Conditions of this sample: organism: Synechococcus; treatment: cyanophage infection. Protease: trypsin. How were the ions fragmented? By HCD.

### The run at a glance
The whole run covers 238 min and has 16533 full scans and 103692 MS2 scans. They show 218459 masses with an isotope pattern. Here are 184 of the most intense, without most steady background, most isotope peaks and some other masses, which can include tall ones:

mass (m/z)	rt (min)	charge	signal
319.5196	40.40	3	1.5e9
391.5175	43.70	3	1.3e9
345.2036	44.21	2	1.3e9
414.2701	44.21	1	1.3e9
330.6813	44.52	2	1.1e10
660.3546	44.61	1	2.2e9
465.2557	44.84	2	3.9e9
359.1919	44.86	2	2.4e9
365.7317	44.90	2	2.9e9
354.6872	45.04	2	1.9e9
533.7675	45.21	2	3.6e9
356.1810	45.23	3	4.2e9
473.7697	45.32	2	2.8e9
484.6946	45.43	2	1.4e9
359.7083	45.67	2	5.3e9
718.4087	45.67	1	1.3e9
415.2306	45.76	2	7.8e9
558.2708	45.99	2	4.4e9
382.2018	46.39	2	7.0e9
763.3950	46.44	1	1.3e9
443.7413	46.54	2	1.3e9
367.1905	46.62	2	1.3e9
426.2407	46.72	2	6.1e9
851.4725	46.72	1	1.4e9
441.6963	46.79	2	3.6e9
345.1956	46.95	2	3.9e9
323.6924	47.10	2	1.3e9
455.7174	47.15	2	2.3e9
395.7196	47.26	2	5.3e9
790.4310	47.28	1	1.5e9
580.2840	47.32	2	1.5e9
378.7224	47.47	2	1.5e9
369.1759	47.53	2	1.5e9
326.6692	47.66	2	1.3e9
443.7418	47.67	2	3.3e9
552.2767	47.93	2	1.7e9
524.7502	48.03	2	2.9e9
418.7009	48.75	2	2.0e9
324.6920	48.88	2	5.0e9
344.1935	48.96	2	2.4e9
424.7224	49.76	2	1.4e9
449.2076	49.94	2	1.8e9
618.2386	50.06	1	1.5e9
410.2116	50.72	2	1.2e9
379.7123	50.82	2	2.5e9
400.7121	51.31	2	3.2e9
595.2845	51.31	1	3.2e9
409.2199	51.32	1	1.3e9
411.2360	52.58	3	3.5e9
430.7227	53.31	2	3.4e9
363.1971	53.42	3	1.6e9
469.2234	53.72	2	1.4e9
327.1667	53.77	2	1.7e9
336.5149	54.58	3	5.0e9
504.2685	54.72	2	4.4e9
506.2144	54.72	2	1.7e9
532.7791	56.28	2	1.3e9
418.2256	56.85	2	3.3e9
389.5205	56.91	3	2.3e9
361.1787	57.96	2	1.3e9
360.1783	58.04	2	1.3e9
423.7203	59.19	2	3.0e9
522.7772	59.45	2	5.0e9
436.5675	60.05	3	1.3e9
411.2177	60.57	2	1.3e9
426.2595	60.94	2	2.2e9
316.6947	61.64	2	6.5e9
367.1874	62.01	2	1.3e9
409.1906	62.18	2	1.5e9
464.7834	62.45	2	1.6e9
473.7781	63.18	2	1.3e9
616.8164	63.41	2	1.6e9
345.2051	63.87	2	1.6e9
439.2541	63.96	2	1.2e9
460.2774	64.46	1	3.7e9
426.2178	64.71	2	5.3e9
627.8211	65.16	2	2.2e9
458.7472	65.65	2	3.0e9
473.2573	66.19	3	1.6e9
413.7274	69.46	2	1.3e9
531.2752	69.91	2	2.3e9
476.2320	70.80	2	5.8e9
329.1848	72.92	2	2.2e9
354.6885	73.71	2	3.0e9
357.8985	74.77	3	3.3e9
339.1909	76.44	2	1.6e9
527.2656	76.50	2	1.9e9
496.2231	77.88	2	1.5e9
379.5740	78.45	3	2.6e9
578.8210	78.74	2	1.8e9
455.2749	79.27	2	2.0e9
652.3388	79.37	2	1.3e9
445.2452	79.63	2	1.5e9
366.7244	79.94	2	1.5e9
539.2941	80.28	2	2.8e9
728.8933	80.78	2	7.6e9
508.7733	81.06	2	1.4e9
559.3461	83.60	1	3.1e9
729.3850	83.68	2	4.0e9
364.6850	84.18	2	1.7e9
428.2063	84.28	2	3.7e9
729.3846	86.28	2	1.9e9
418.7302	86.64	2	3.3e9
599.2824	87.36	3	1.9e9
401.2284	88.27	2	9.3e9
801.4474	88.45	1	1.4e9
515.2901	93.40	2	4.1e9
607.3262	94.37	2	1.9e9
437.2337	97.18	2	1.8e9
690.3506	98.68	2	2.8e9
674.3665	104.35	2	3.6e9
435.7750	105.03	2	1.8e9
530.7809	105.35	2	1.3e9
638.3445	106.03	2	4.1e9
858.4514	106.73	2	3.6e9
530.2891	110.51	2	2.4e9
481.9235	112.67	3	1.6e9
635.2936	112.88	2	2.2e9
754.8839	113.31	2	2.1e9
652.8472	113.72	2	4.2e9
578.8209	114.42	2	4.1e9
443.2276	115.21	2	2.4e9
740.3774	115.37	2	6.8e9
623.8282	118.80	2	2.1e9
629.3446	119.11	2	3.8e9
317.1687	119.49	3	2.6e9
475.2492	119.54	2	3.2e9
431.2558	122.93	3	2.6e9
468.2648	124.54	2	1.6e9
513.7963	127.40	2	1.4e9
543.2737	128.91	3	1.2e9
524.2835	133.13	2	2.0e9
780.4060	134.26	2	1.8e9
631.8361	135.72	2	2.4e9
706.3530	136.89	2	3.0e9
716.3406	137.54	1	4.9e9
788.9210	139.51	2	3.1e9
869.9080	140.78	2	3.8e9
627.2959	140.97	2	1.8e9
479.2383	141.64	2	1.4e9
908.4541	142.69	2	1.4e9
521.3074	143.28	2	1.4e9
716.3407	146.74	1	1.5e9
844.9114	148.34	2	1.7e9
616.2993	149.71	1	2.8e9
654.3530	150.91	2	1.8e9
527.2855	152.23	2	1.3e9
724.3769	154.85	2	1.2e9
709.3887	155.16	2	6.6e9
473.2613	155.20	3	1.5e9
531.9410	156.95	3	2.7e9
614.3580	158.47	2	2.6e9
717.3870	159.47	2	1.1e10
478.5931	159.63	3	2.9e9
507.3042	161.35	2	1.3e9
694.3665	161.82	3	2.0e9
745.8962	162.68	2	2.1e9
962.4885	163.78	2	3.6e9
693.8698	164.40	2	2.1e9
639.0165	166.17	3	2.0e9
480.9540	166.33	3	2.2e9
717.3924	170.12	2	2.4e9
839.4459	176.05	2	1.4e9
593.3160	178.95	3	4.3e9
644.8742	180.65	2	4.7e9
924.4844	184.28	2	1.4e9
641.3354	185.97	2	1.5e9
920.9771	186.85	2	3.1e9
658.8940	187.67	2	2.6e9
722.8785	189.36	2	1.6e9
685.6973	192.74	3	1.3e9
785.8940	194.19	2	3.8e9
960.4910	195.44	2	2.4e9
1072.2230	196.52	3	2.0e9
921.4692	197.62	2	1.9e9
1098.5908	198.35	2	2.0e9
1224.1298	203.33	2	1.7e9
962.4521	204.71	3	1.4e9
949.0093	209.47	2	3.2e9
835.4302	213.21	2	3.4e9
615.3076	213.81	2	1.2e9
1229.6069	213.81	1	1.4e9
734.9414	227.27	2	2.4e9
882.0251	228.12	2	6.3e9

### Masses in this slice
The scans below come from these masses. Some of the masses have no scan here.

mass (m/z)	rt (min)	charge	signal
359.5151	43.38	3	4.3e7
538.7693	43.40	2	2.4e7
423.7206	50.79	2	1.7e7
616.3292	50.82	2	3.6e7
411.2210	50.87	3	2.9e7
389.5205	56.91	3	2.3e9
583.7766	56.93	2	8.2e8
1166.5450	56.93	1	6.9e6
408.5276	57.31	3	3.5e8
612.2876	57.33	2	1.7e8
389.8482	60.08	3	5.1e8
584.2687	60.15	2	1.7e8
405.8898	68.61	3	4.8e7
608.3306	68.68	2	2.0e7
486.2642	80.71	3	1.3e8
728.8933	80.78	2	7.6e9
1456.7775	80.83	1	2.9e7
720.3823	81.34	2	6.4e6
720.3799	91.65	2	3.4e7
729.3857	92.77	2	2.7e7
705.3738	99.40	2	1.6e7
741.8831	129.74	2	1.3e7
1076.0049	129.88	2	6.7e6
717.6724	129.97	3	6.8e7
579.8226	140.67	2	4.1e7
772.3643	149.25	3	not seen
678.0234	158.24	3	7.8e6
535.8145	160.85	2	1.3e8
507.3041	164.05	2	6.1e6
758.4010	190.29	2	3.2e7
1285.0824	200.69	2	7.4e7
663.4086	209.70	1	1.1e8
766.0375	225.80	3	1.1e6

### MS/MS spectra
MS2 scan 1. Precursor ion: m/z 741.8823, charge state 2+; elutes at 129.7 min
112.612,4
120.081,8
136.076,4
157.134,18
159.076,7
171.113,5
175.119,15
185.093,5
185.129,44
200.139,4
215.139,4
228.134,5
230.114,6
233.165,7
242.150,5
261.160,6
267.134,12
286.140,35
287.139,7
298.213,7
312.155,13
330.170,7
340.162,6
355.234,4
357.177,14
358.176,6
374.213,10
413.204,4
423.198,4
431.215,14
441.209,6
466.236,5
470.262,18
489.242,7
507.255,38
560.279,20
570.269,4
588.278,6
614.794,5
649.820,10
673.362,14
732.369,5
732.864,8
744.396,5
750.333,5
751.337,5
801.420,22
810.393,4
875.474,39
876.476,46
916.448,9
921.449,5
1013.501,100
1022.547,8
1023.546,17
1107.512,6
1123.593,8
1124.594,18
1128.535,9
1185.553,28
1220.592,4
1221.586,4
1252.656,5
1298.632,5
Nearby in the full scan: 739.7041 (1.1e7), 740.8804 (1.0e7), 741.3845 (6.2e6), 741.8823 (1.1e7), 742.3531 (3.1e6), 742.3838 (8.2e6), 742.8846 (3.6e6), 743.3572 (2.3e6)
Rank 1: LALGDPDGAIADQAR, confident, 99%
Peak labels:
157.13: a2
171.11: int(LG)
175.12: y1
185.13: b2
242.15: int(ALG)
286.14: int(LGD)
298.21: b3
355.23: b4
357.18: int(ALGD)
374.21: y3
470.26: b5
489.24: y4
507.26: y10²⁺
560.28: y5
649.82: y13²⁺
673.36: y6
744.40: y7
801.42: y8
810.39: b9
916.45: y9
1013.50: y10
1128.54: y11
1185.55: y12
1298.63: y13

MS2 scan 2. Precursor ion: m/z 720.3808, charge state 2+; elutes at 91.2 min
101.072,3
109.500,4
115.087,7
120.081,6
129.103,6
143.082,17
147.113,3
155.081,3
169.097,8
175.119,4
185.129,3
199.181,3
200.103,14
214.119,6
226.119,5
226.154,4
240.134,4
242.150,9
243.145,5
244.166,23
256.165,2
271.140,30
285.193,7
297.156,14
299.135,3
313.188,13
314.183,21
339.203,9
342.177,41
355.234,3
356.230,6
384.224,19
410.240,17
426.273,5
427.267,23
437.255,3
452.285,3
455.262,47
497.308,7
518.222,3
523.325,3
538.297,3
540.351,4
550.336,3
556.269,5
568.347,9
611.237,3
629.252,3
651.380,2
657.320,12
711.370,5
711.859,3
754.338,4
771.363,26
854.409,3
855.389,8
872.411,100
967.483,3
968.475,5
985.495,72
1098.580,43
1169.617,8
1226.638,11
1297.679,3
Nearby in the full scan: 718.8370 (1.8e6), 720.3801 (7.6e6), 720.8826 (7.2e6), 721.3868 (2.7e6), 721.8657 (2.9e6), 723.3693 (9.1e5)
Rank 1: AAAGALITNTN[-17.0265]SQPK, tentative, 60% / AAAGALITNTNSQ[-17.0265]PK, doubtful, 15%
The doubt is over which residue is modified.
Peak labels, taking the likeliest candidate:
101.07: immonium Q
115.09: a2
129.10: y1-H2O
143.08: b2
147.11: y1
185.13: int(AL)
200.10: int(AAG)
214.12: b3
226.12: int(QP)
226.15: y2-H2O
242.15: int(GAL)
243.15: a4
244.17: y2
271.14: b4
313.19: int(AGAL)
314.18: a5
342.18: b5
355.23: int(GALI)
427.27: a6
437.26: b6-H2O
455.26: b6
540.35: a7
550.34: b7-H2O
556.27: y5
568.35: b7
651.38: b8-H2O
657.32: y6
711.37: p-H2O²⁺
711.86: p-NH3²⁺
754.34: y7-NH3
771.36: y7
854.41: y8-H2O
855.39: y8-NH3
872.41: y8
967.48: y9-H2O
968.48: y9-NH3
985.50: y9
1098.58: y10
1169.62: y11
1226.64: y12
1297.68: y13

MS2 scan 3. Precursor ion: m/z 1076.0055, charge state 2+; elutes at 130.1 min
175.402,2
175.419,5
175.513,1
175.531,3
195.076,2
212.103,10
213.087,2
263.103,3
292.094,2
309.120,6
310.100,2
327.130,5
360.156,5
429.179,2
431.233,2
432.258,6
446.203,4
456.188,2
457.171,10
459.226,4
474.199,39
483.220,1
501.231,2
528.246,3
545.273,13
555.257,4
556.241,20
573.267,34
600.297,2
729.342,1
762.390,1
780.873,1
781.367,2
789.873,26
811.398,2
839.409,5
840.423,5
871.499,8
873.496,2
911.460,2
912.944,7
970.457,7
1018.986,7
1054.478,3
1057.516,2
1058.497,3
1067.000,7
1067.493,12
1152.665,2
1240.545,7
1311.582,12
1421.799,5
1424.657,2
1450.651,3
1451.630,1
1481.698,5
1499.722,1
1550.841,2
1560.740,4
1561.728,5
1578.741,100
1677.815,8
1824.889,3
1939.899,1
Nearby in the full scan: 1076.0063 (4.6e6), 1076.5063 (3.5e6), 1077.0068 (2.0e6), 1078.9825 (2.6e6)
Rank 1: NPDFVPGIAGENETYDREK, confident, 99%
Peak labels:
195.08: b2-NH3
212.10: b2
213.09: int(PD)
263.10: int(DF)
309.12: b3-H2O
310.10: b3-NH3
327.13: b3
360.16: int(PDF)
432.26: y3
446.20: a4
456.19: b4-H2O
457.17: b4-NH3
459.23: int(PDFV)
474.20: b4
545.27: a5
555.26: b5-H2O
556.24: b5-NH3
573.27: b5
780.87: y14-H2O²⁺
781.37: y14-NH3²⁺
789.87: y14²⁺
811.40: y6
839.41: y15²⁺
840.42: b8
911.46: b9
912.94: y16²⁺
970.46: y17²⁺
1018.99: y18²⁺
1054.48: y8
1067.00: p-H2O²⁺
1067.49: p-NH3²⁺
1240.55: y10
1311.58: y11
1424.66: y12
1481.70: y13
1560.74: y14-H2O
1561.73: y14-NH3
1578.74: y14
1677.82: y15
1824.89: y16
1939.90: y17

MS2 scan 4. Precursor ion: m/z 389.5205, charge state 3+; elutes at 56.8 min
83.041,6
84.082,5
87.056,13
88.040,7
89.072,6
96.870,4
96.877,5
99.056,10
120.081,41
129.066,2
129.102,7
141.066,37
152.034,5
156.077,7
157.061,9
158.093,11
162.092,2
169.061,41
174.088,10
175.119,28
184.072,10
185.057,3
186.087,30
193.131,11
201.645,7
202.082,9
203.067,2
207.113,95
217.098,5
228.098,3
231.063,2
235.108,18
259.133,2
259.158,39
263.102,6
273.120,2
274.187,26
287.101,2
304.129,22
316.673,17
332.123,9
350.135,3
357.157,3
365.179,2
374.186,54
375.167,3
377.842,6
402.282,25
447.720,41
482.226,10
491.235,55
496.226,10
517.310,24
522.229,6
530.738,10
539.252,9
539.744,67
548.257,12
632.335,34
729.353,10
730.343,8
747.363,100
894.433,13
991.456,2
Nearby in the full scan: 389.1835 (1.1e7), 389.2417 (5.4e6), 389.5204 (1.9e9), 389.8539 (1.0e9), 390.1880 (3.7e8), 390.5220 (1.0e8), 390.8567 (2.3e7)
Rank 1: ANSFDDDKVR, confident, 99%
Peak labels:
84.08: immonium K-NH3
87.06: immonium N
88.04: immonium D
120.08: immonium F
158.09: a2
169.06: b2-NH3
174.09: int(NS-CO)
175.12: y1
184.07: int(NS-H2O)
186.09: b2
193.13: y3-NH3²⁺
201.65: y3²⁺
202.08: int(NS)
203.07: int(DD-CO)
207.11: int(SF-CO)
217.10: int(SF-H2O)
231.06: int(DD)
235.11: int(SF)
259.16: y4²⁺
263.10: int(FD)
273.12: b3
274.19: y2
316.67: y5²⁺
332.12: int(SFD-H2O)
350.14: int(SFD)
365.18: y6-H2O²⁺
374.19: y6²⁺
402.28: y3
447.72: y7²⁺
482.23: y8-H2O²⁺
491.24: y8²⁺
517.31: y4
539.25: y9-H2O²⁺
539.74: y9-NH3²⁺
548.26: y9²⁺
632.34: y5
729.35: y6-H2O
730.34: y6-NH3
747.36: y6
894.43: y7

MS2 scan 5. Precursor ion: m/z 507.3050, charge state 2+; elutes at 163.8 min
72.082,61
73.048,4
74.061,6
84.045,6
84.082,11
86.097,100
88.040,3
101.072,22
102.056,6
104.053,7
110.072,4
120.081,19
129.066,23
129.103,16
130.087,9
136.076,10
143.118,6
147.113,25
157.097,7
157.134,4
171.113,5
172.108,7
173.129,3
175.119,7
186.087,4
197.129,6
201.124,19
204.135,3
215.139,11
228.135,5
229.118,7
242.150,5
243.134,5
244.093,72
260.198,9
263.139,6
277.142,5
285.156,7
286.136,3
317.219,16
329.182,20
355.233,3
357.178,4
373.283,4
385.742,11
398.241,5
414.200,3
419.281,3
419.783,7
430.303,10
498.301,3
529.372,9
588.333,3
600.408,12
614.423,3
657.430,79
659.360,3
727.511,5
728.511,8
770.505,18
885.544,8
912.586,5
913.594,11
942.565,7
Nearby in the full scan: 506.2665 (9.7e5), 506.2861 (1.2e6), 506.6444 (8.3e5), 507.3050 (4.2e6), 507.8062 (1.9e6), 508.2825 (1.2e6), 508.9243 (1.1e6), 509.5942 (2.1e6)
Rank 1: AGDLGAVLGLK, confident, 99%
Peak labels:
72.08: immonium V
84.08: immonium K-NH3
86.10: immonium L/I
88.04: immonium D
101.07: a2
129.07: b2
129.10: y1-H2O
130.09: y1-NH3
143.12: int(LG-CO)
147.11: y1
171.11: int(LG)
201.12: int(DL-CO)
228.14: int(GAV)
229.12: int(DL)
242.15: int(LGA)
244.09: b3
260.20: y2
317.22: y3
329.18: a4
357.18: b4
414.20: b5
430.30: y4
498.30: p-H2O²⁺
529.37: y5
600.41: y6
657.43: y7
885.54: y9
942.57: y10

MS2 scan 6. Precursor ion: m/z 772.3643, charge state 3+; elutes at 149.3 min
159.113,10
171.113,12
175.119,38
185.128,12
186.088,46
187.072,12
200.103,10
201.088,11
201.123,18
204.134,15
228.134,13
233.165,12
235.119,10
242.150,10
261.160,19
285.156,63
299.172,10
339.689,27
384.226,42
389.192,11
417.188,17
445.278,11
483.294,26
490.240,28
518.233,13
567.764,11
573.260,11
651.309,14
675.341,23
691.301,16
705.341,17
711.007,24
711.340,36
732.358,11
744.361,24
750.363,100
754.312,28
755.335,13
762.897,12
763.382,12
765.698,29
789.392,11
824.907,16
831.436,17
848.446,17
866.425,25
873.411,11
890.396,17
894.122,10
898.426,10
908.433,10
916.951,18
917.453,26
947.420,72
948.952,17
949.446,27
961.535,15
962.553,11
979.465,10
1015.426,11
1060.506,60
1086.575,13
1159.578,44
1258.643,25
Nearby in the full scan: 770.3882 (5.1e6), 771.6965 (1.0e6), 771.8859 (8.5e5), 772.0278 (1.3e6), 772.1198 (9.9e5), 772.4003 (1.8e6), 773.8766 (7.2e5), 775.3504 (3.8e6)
Rank 1: Q[+0.9840]APHTMAAVIAEDWDRPYSR, fairly confident, 85%
Peak labels:
175.12: y1
201.09: b2
339.69: y5²⁺
417.19: b4-H2O
490.24: y7²⁺
518.23: b5-H2O
789.39: y13²⁺
824.91: y14²⁺
908.43: b9

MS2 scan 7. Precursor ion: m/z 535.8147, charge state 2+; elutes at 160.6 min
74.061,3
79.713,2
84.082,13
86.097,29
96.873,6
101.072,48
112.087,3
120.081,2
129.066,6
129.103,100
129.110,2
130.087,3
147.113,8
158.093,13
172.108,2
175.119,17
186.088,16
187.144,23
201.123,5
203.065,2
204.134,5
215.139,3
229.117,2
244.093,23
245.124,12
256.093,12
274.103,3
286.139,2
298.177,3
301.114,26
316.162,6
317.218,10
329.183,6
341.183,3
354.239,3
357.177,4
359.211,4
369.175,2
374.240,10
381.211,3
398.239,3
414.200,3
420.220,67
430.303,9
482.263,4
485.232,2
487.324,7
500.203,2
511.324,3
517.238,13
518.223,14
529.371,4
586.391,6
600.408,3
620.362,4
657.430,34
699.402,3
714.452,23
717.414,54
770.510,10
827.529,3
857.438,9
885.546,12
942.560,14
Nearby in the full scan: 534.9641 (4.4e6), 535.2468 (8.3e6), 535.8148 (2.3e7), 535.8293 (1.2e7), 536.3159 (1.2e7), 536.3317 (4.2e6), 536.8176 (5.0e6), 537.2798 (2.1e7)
Rank 1: [+57.0215]-AGDLGAVLGLK, tentative, 40%
Peak labels:
84.08: immonium K-NH3
86.10: immonium L/I
101.07: a1
129.07: b1
129.10: y1-H2O
130.09: y1-NH3
147.11: y1
158.09: a2
186.09: b2
286.14: int(GDL)
301.11: b3
317.22: y3
357.18: int(DLGA)
414.20: b4
430.30: y4
529.37: y5
600.41: y6
657.43: y7
770.51: y8
885.55: y9
942.56: y10

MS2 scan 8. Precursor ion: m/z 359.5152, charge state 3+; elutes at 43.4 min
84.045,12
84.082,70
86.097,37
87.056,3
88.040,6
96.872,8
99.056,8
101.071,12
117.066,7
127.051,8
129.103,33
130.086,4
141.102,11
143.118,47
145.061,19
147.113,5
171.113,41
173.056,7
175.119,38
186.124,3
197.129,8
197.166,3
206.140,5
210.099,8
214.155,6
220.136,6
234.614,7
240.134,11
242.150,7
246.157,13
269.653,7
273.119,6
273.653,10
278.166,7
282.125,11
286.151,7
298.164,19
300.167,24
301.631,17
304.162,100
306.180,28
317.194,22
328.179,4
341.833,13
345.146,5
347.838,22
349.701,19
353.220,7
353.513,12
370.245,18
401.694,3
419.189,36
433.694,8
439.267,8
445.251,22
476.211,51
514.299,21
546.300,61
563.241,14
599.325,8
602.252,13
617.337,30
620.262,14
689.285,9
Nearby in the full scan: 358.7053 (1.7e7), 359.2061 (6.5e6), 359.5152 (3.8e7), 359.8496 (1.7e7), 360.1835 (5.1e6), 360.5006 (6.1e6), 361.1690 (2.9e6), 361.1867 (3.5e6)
Rank 1: KQLSGSGDER, confident, 99%
Peak labels:
84.05: immonium E-H2O
84.08: immonium K-NH3
86.10: immonium L/I
88.04: immonium D
101.07: immonium Q
117.07: int(SG-CO)
127.05: int(SG-H2O)
145.06: int(SG)
173.06: int(GD)
175.12: y1
210.10: y3²⁺
214.16: int(QL-CO)
220.14: b4-H2O²⁺
240.13: b2-NH3
242.15: int(QL)
273.12: y5-H2O²⁺
282.13: y5²⁺
286.15: y2-H2O
301.63: y6-H2O²⁺
304.16: y2
345.15: y7-H2O²⁺
353.22: b3-NH3
353.51: p-H2O³⁺
370.25: b3
419.19: y3
439.27: b4-H2O
476.21: y4
514.30: b5
563.24: y5
602.25: y6-H2O
620.26: y6
689.29: y7-H2O

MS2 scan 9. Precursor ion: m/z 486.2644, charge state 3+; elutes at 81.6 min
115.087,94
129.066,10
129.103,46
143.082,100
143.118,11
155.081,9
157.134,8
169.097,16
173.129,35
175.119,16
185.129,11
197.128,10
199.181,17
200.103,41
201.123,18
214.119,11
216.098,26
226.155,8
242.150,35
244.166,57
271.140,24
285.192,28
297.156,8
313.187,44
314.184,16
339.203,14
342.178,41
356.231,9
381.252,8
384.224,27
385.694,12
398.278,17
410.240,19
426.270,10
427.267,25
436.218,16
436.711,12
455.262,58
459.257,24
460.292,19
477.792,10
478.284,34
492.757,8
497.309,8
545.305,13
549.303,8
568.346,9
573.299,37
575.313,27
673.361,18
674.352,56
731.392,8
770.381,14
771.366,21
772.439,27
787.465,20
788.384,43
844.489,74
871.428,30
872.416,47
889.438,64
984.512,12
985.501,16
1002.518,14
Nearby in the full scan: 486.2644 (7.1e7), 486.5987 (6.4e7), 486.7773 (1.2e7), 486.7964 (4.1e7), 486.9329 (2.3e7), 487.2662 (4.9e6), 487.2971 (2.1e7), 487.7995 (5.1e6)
Rank 1: AAAGALITNTNSQPK, confident, 99%
Peak labels:
115.09: a2
129.07: int(AG)
129.10: y1-H2O
143.08: b2
157.13: int(AL-CO)
185.13: int(AL)
200.10: int(AAG)
214.12: b3
216.10: int(TN)
226.16: y2-H2O
242.15: int(GAL)
244.17: y2
271.14: b4
313.19: int(AGAL)
314.18: a5
342.18: b5
385.69: y7-H2O²⁺
427.27: a6
436.22: y8-H2O²⁺
436.71: y8-NH3²⁺
455.26: b6
459.26: y4
492.76: y9-H2O²⁺
549.30: y10-H2O²⁺
568.35: b7
573.30: y5
674.35: y6
770.38: y7-H2O
771.37: y7-NH3
788.38: y7
871.43: y8-H2O
872.42: y8-NH3
889.44: y8
984.51: y9-H2O
985.50: y9-NH3
1002.52: y9
Looks chimeric with: KGLVDTALR (2+, m/z 486.80): y1 175.12, b4 398.28, y4 460.29, y5 575.31, y7 787.47, y8 844.49

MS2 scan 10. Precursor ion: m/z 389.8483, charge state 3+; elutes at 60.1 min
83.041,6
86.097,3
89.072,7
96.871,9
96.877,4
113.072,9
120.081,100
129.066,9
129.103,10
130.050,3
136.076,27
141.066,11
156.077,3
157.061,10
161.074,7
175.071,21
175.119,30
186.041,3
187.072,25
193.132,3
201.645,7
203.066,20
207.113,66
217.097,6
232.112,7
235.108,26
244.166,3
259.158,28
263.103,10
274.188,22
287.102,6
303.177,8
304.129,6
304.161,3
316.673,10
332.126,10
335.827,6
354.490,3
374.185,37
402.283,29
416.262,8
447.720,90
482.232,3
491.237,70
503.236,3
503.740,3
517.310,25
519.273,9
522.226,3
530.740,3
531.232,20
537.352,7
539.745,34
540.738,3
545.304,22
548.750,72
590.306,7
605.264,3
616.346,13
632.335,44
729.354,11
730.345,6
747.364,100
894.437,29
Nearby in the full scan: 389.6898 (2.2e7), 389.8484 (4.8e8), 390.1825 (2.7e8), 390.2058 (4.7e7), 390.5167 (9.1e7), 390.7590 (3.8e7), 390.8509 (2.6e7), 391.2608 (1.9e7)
Against scan 4, the neutral mass is about 0.98 Da heavier. Recurring here: that scan's y4²⁺, y5, y5²⁺, y6, y6²⁺, y7, y7²⁺ and y8²⁺. Shifted by that mass, divided by the ion's charge: that scan's b2 to 187.07, y9²⁺ to 548.75.
Rank 1: AN[+0.9840]SFDDDKVR, confident, 99%
Peak labels:
120.08: immonium F
175.07: int(N[+0.9840]S-CO)
175.12: y1
187.07: b2
193.13: y3-NH3²⁺
201.65: y3²⁺
203.07: int(N[+0.9840]S)
207.11: int(SF-CO)
217.10: int(SF-H2O)
235.11: int(SF)
259.16: y4²⁺
263.10: int(FD)
274.19: y2
316.67: y5²⁺
374.19: y6²⁺
402.28: y3
447.72: y7²⁺
482.23: y8-H2O²⁺
491.24: y8²⁺
517.31: y4
539.75: y9-H2O²⁺
548.75: y9²⁺
632.34: y5
729.35: y6-H2O
747.36: y6
894.44: y7

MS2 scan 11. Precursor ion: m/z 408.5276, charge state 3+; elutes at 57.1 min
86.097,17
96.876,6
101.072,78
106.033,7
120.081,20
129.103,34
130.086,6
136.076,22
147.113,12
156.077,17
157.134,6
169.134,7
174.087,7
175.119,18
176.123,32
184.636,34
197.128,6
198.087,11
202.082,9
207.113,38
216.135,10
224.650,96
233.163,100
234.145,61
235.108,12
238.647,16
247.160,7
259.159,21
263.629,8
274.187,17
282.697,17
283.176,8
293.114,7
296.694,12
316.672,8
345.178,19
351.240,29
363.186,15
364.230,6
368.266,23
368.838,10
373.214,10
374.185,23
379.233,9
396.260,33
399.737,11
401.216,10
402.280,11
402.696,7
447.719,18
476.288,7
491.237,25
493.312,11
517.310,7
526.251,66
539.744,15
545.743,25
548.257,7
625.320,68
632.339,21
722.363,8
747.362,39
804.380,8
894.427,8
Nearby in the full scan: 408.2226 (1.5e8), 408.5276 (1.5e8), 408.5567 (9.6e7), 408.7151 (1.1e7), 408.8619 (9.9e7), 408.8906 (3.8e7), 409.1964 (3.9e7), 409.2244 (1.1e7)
Relative to scan 4, the neutral mass is about 57.02 Da heavier. Shared peaks include that scan's y5, y5²⁺, y6, y6²⁺, y7, y7²⁺, y8²⁺ and y9²⁺.
Rank 1: [+57.0215]-ANSFDDDKVR, fairly confident, 85%
Peak labels:
101.07: a1
120.08: immonium F
175.12: y1
259.16: y4²⁺
274.19: y2
316.67: y5²⁺
374.19: y6²⁺
402.28: y3
447.72: y7²⁺
491.24: y8²⁺
517.31: y4
539.74: y9-NH3²⁺
548.26: y9²⁺
632.34: y5
747.36: y6
894.43: y7

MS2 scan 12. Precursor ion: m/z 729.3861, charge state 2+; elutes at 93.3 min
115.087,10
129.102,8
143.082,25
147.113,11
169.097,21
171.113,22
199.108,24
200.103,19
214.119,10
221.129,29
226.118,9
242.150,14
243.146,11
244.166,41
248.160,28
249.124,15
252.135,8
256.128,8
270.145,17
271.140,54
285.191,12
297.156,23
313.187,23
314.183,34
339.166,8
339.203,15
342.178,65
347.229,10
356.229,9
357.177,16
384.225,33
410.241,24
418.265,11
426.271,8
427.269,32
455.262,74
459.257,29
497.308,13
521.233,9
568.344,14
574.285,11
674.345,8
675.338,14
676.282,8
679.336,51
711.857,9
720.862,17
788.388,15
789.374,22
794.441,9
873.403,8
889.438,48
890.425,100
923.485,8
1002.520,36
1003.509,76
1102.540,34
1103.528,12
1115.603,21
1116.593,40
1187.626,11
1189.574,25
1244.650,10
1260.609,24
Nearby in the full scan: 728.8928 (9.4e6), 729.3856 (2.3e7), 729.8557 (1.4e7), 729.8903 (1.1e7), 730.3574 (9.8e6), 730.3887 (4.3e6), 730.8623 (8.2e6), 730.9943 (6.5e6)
Relative to scan 9, the neutral mass is about 0.99 Da heavier. The peaks in common include scan 9's b2, b3, b4, b5, b6, b7, y2 and y4. Moved by the same mass: scan 9's y5 to 574.29, y6 to 675.34, y7 to 789.37, y8 to 890.43, y9 to 1003.51.
Rank 1: AAAGALITNTN[+0.9840]SQPK, fairly confident, 95%
Peak labels:
115.09: a2
129.10: y1-H2O
143.08: b2
147.11: y1
200.10: int(AAG)
214.12: b3
226.12: int(QP)
242.15: int(GAL)
243.15: a4
244.17: y2
271.14: b4
313.19: int(AGAL)
314.18: a5
342.18: b5
427.27: a6
455.26: b6
459.26: y4
568.34: b7
574.29: y5
675.34: y6
789.37: y7
873.40: y8-NH3
890.43: y8
1003.51: y9
1116.59: y10
1187.63: y11
1244.65: y12

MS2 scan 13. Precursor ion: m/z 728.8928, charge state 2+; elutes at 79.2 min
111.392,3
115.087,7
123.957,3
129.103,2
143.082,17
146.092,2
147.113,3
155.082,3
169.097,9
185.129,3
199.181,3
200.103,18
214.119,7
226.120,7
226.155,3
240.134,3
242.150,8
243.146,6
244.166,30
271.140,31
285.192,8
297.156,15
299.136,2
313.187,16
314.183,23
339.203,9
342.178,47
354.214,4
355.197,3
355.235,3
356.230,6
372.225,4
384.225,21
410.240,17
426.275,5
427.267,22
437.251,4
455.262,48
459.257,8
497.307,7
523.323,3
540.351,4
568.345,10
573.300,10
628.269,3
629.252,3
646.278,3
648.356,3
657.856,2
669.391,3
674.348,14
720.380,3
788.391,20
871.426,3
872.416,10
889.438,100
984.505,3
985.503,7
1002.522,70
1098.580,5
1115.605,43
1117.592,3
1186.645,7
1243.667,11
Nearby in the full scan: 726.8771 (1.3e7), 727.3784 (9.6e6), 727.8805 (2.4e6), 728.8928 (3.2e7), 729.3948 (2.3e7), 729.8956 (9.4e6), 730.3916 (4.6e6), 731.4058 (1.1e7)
The same neutral mass as scan 9, at another charge, but 2 min earlier. Recurring here: that scan's b7, y2, y4, y5, y6, y7, y8 and y9.
Rank 1: AAAGALITNTNSQPK, confident, 99%
Peak labels:
115.09: a2
129.10: y1-H2O
143.08: b2
147.11: y1
185.13: int(AL)
200.10: int(AAG)
214.12: b3
226.12: int(QP)
226.16: y2-H2O
242.15: int(GAL)
243.15: a4
244.17: y2
271.14: b4
313.19: int(AGAL)
314.18: a5
342.18: b5
354.21: y3-H2O
355.20: y3-NH3
355.24: int(GALI)
372.23: y3
427.27: a6
437.25: b6-H2O
455.26: b6
459.26: y4
540.35: a7
568.35: b7
573.30: y5
657.86: y13²⁺
669.39: b8
674.35: y6
720.38: p-NH3²⁺
788.39: y7
871.43: y8-H2O
872.42: y8-NH3
889.44: y8
984.51: y9-H2O
985.50: y9-NH3
1002.52: y9
1098.58: y10-NH3
1115.61: y10
1186.65: y11
1243.67: y12

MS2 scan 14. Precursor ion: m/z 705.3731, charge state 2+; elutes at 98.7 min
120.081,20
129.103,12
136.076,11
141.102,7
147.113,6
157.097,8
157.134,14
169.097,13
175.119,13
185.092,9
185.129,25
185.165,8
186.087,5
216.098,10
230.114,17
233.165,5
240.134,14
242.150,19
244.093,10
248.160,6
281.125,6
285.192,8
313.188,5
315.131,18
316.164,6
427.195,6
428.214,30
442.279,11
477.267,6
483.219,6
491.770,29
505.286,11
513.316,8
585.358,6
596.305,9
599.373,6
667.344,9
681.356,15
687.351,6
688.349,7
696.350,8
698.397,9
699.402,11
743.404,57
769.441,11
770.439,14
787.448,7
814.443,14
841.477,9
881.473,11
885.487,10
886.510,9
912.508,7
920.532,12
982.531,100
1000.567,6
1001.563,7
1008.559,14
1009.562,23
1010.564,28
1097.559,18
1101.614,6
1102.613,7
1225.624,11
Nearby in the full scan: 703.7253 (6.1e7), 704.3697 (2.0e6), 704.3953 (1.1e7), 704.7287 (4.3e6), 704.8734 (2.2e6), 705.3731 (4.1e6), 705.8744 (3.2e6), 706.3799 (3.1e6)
Rank 1: LAGADPAAPAEAVTR, confident, 99%
Peak labels:
141.10: int(PA-CO)
157.13: a2
169.10: int(PA)
175.12: y1
185.13: b2
240.13: int(PAA)
242.15: b3
244.09: int(GAD)
285.19: a4
313.19: b4
315.13: int(AGAD)
428.21: b5
491.77: y10²⁺
596.31: b7
667.34: b8
743.40: y7
814.44: y8
885.49: y9
982.53: y10
1097.56: y11
1225.62: y13

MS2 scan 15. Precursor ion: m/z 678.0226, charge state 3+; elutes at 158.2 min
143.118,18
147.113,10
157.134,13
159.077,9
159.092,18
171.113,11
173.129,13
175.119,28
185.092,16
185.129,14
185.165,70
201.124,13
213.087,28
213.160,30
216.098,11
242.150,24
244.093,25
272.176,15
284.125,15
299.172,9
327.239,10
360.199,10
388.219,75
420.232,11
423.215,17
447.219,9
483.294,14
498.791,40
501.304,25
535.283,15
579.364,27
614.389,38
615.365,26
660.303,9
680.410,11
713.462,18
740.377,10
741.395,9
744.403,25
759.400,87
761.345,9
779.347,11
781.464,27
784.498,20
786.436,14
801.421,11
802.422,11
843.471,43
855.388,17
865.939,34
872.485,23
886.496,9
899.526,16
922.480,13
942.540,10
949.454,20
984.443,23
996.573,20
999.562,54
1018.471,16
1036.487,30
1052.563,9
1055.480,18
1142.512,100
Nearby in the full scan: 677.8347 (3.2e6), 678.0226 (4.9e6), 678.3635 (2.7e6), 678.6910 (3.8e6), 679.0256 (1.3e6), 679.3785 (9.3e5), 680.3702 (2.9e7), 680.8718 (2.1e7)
Rank 1: WVHPGDSLGSPDAVLLPGSK, confident, 99%
Peak labels:
147.11: y1
159.09: immonium W
242.15: y5-H2O²⁺
284.13: int(PDA)
388.22: y4
423.22: b3
483.29: y5-H2O
498.79: y10²⁺
501.30: y5
614.39: y6
660.30: b13²⁺
713.46: y7
761.35: b7-H2O
779.35: b7
784.50: y8
899.53: y9
949.45: b9
996.57: y10
1018.47: b10-H2O
1036.49: b10

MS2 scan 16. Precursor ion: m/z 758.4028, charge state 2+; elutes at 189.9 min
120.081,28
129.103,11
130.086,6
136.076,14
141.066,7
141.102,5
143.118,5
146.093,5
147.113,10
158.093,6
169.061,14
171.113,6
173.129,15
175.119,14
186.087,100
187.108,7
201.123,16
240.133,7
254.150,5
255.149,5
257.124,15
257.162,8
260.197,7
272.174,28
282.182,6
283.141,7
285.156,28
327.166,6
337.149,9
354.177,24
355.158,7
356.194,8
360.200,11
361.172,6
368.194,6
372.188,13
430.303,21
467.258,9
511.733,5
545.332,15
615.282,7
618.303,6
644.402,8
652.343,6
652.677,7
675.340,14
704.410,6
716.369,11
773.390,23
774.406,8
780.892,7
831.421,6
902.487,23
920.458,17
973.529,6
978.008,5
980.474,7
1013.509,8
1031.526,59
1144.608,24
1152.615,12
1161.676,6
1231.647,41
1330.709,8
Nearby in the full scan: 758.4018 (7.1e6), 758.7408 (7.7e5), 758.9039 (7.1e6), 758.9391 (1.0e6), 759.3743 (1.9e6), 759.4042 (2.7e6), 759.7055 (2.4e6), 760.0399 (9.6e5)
Rank 1: ANVSIEEEVDGLIK, confident, 99%
Peak labels:
129.10: y1-H2O
130.09: y1-NH3
143.12: int(GL-CO)
147.11: y1
158.09: a2
169.06: b2-NH3
171.11: int(GL)
173.13: int(SI-CO)
186.09: b2
187.11: int(VS)
201.12: int(SI)
257.16: a3
260.20: y2
285.16: b3
354.18: b4-H2O
355.16: b4-NH3
372.19: b4
430.30: y4
467.26: b5-H2O
545.33: y5
644.40: y6
902.49: y8
1013.51: y9-H2O
1031.53: y9
1144.61: y10
1231.65: y11
1330.71: y12

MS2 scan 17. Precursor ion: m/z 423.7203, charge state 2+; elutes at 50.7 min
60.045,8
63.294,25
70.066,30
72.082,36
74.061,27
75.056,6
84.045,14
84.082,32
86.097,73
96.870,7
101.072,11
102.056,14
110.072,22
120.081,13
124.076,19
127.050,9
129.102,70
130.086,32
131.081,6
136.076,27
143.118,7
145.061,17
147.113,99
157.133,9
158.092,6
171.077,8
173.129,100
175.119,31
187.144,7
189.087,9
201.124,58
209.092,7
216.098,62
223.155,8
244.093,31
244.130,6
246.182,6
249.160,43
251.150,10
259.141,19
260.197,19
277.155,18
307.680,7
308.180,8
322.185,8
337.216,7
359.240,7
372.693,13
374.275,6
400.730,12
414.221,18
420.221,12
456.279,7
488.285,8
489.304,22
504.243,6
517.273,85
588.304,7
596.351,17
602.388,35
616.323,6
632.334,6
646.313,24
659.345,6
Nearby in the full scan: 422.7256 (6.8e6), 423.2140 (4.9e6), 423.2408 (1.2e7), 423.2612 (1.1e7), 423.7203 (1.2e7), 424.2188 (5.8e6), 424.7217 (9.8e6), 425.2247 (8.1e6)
Rank 1: SLEPSSAR, confident, 98%
Peak labels:
60.05: a1
70.07: immonium P
84.05: immonium E-H2O
86.10: immonium L/I
102.06: immonium E
158.09: y1-NH3
173.13: a2
175.12: y1
201.12: b2
259.14: y5²⁺
420.22: y4
517.27: y5
646.31: y6

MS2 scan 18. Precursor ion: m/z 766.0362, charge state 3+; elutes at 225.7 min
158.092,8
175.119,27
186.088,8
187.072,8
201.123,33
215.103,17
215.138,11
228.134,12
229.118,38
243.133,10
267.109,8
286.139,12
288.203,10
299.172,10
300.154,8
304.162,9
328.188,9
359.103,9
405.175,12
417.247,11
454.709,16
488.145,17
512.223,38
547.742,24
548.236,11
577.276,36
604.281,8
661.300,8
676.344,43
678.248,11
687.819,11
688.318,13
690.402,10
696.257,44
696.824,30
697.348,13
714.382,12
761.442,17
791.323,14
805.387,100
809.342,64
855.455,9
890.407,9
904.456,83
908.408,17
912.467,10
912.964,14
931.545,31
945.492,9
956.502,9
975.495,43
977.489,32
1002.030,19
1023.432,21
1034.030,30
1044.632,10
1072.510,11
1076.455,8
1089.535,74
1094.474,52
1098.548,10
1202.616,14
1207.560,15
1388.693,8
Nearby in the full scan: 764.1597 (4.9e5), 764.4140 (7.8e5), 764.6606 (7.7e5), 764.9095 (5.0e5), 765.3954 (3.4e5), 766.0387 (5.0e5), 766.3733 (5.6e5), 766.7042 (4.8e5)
Rank 1: EHGEDGAIVDALNAVEVC[+57.0215]LER, confident, 99%
Peak labels:
158.09: y1-NH3
175.12: y1
186.09: int(NA)
187.07: int(GE)
201.12: int(VE-CO)
215.10: int(VD)
215.14: int(LE-CO)
228.13: int(LN)
229.12: int(VE)
243.13: int(LE)
267.11: b2
286.14: int(VDA)
299.17: int(ALN)
300.15: int(DAL)
304.16: y2
328.19: int(IVD)
405.18: b8²⁺
417.25: y3
454.71: b9²⁺
512.22: b10²⁺
547.74: b11²⁺
577.28: y4
604.28: b12²⁺
661.30: b13²⁺
676.34: y5
678.25: b7-H2O
687.82: b14-H2O²⁺
688.32: b14-H2O²⁺ iso1
696.26: b7
696.82: b14²⁺
805.39: y6
809.34: b8
890.41: b9-H2O
904.46: y7
908.41: b9
975.50: y8
1023.43: b10
1072.51: y9-NH3
1076.46: b11-H2O
1089.54: y9
1094.47: b11
1202.62: y10
1207.56: b12
1388.69: y12

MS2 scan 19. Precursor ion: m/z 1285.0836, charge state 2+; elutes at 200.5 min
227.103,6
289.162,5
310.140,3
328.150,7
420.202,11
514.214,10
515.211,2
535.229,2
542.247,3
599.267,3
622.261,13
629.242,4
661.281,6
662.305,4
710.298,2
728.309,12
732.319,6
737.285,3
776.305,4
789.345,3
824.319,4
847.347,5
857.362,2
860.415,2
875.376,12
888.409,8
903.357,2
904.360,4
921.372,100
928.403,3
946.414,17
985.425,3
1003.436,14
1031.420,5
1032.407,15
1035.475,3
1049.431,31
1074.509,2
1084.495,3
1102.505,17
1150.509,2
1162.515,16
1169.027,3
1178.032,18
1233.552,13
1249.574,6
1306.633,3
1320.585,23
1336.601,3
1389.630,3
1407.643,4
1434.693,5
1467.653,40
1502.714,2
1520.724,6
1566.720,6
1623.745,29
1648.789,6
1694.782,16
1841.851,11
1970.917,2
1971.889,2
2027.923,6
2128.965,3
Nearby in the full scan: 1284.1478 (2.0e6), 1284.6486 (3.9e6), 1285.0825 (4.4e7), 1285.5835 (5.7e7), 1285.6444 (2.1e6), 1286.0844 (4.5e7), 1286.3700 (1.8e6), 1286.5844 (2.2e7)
Rank 1: VDPETGEFAGVFSAIQPSDSDMGGR, confident, 99%
Peak labels:
227.10: int(PE)
289.16: y3
310.14: int(PET-H2O)
328.15: int(PET)
420.20: y4
514.21: int(PETGE)
535.23: y5
542.25: b5
599.27: b6
622.26: y6
661.28: int(PETGEF)
710.30: b7-H2O
728.31: b7
737.29: y7
824.32: y8
857.36: b8-H2O
875.38: b8
903.36: y9-H2O
921.37: y9
928.40: b9-H2O
946.41: b9
985.43: b10-H2O
1003.44: b10
1031.42: y10-H2O
1032.41: y10-NH3
1049.43: y10
1074.51: a11
1084.50: b11-H2O
1102.51: b11
1162.52: y11
1169.03: y23-H2O²⁺
1178.03: y23²⁺
1233.55: y12
1249.57: b12
1320.59: y13
1336.60: b13
1389.63: b14-H2O
1407.64: b14
1467.65: y14
1502.71: b15-H2O
1520.72: b15
1566.72: y15
1623.75: y16
1648.79: b16
1694.78: y17
1841.85: y18
2027.92: y20
2128.97: y21

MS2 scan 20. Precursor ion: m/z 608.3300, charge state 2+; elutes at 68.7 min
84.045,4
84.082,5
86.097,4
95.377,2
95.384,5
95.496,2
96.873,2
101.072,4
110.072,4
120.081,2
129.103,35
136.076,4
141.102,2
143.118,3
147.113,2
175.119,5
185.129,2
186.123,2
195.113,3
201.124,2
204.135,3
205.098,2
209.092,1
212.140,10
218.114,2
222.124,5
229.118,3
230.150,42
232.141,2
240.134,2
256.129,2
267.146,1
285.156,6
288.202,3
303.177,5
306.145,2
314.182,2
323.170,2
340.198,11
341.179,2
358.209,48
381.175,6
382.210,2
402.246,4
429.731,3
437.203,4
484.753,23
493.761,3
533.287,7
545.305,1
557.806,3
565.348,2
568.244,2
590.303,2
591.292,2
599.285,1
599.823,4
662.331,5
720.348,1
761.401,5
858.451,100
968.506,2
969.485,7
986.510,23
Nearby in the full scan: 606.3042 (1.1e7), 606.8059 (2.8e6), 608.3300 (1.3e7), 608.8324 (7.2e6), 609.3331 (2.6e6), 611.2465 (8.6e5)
Rank 1: TKQPVEMVAGR, confident, 99%
Peak labels:
84.05: immonium E-H2O
84.08: immonium K-NH3
101.07: immonium Q
175.12: y1
201.12: int(VE-CO)
212.14: b2-H2O
229.12: int(VE)
230.15: b2
232.14: y2
267.15: y5²⁺
303.18: y3
340.20: b3-H2O
341.18: b3-NH3
358.21: b3
402.25: y4
429.73: y8²⁺
484.75: y9-H2O²⁺
493.76: y9²⁺
533.29: y5
557.81: y10²⁺
662.33: y6
761.40: y7
858.45: y8
968.51: y9-H2O
969.49: y9-NH3
986.51: y9

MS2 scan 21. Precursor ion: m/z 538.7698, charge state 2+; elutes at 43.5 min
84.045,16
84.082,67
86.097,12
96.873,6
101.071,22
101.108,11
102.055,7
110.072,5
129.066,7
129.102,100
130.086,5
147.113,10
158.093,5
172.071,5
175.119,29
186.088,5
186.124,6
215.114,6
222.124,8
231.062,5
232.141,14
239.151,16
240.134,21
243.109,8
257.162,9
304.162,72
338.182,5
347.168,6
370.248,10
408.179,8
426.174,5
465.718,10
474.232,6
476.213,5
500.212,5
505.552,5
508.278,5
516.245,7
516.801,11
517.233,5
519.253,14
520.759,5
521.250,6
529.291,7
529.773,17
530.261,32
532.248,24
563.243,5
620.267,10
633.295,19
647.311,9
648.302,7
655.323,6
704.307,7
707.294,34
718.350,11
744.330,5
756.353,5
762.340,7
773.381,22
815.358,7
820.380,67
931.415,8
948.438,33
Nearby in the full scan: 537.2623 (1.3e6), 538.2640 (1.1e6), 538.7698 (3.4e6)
Same neutral mass as scan 8, in a different charge state and at about the same time. Shared peaks include that scan's b3, y1, y2, y4, y5 and y6.
Rank 1: KQLSGSGDER, confident, 99%
Peak labels:
84.05: immonium E-H2O
84.08: immonium K-NH3
86.10: immonium L/I
101.07: immonium Q
101.11: a1
102.06: immonium E
158.09: y1-NH3
175.12: y1
239.15: b2-H2O
240.13: b2-NH3
257.16: b2
304.16: y2
370.25: b3
465.72: y9-H2O²⁺
476.21: y4
529.77: p-H2O²⁺
530.26: p-NH3²⁺
563.24: y5
620.27: y6
707.29: y7
756.35: b8-NH3
773.38: b8
820.38: y8
931.42: y9-NH3
948.44: y9
Looks chimeric with: KGEM[+15.9949]QNM[+15.9949]ETGQDGR (3+, m/z 538.23): b2 186.12, y2 232.14, y3 347.17, y5 532.25, y6 633.30, b6 704.31, y7 762.34

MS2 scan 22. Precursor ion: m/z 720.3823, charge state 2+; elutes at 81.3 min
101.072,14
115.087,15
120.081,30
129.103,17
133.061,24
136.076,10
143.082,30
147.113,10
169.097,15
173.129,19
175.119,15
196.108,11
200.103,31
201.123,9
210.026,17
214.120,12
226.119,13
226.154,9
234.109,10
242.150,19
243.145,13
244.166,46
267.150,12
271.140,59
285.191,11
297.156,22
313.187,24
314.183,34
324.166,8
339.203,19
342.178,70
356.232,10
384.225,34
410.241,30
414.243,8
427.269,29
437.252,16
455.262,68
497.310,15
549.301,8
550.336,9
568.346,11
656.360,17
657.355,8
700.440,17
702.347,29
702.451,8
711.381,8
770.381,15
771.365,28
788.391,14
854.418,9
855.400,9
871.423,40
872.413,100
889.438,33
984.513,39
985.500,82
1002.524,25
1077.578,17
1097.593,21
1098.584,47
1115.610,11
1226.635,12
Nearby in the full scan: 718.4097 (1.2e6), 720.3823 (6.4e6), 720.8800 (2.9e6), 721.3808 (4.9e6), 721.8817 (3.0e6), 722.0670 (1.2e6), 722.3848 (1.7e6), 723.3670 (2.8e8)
Rank 1: AAAGALITN[-17.0265]TNSQPK, doubtful, 30% / AAAGALITNTN[-17.0265]SQPK, doubtful, 30% / AAAGALITNTNSQ[-17.0265]PK, doubtful, 5%
The doubt is over which residue is modified.
Peak labels, taking the likeliest candidate:
101.07: immonium Q
115.09: a2
129.10: y1-H2O
143.08: b2
147.11: y1
196.11: b3-H2O
200.10: int(AAG)
214.12: b3
226.12: int(QP)
226.15: y2-H2O
242.15: int(GAL)
243.15: a4
244.17: y2
271.14: b4
313.19: int(AGAL)
314.18: a5
324.17: b5-H2O
342.18: b5
427.27: a6
437.25: b6-H2O
455.26: b6
550.34: b7-H2O
568.35: b7
711.38: p-H2O²⁺
771.37: y7
872.41: y8
985.50: y9
1098.58: y10
1226.64: y12

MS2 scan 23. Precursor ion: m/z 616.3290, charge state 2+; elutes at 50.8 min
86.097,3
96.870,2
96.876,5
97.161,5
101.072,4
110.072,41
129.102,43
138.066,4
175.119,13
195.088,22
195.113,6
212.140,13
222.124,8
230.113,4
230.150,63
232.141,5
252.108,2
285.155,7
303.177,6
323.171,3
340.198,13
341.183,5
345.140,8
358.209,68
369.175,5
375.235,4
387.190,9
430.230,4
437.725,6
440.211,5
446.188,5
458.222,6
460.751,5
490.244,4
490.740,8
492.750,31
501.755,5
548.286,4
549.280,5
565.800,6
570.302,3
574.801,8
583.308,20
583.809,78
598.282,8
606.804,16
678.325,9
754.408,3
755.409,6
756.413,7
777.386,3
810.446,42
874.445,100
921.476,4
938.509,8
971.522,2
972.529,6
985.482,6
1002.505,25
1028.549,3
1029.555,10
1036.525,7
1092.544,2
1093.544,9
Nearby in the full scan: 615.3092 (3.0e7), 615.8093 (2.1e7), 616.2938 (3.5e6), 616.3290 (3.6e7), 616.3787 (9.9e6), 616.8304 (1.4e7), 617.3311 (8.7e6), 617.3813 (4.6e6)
Against scan 20, the neutral mass is about 16.00 Da heavier. Recurring here: that scan's b2, b3, y1, y2 and y3. Moved by the same mass, divided by the ion's charge: scan 20's y5 to 549.28, y6 to 678.33, y7 to 777.39, y8 to 874.45, y8²⁺ to 437.73.
Rank 1: TKQPVEM[+15.9949]VAGR, confident, 99%
Peak labels:
101.07: immonium Q
175.12: y1
212.14: b2-H2O
230.15: b2
232.14: y2
303.18: y3
340.20: b3-H2O
341.18: b3-NH3
358.21: b3
437.73: y8²⁺
492.75: y9-H2O²⁺
501.76: y9²⁺
549.28: y5
565.80: y10²⁺
678.33: y6
777.39: y7
810.45: y8-CH4SO
874.45: y8
938.51: y9-CH4SO
985.48: y9-NH3
1002.51: y9

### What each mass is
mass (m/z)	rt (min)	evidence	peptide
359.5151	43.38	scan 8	KQLSGSGDER
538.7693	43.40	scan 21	KQLSGSGDER
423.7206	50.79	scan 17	SLEPSSAR
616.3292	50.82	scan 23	TKQPVEM[+15.9949]VAGR
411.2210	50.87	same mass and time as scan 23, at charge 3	TKQPVEM[+15.9949]VAGR
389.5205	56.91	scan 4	ANSFDDDKVR
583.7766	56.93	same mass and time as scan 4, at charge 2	ANSFDDDKVR
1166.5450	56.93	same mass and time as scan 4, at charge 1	ANSFDDDKVR
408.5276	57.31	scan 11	[+57.0215]-ANSFDDDKVR
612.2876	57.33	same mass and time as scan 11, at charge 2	[+57.0215]-ANSFDDDKVR
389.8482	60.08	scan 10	AN[+0.9840]SFDDDKVR
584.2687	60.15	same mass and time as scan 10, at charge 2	AN[+0.9840]SFDDDKVR
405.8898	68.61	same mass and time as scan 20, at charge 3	TKQPVEMVAGR
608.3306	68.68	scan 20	TKQPVEMVAGR
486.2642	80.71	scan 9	AAAGALITNTNSQPK
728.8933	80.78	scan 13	AAAGALITNTNSQPK
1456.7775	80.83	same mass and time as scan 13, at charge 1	AAAGALITNTNSQPK
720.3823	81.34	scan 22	AAAGALITN[-17.0265]TNSQPK (only a guess)
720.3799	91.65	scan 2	AAAGALITNTN[-17.0265]SQPK (uncertain)
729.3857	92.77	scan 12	AAAGALITNTN[+0.9840]SQPK
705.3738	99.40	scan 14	LAGADPAAPAEAVTR
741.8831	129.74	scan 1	LALGDPDGAIADQAR
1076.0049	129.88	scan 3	NPDFVPGIAGENETYDREK
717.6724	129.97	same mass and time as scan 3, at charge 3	NPDFVPGIAGENETYDREK
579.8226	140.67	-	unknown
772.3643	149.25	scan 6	Q[+0.9840]APHTMAAVIAEDWDRPYSR
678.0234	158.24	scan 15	WVHPGDSLGSPDAVLLPGSK
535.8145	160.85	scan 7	[+57.0215]-AGDLGAVLGLK (only a guess)
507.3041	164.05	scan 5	AGDLGAVLGLK
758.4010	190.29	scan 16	ANVSIEEEVDGLIK
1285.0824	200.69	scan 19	VDPETGEFAGVFSAIQPSDSDMGGR
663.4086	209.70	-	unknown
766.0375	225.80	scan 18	EHGEDGAIVDALNAVEVC[+57.0215]LER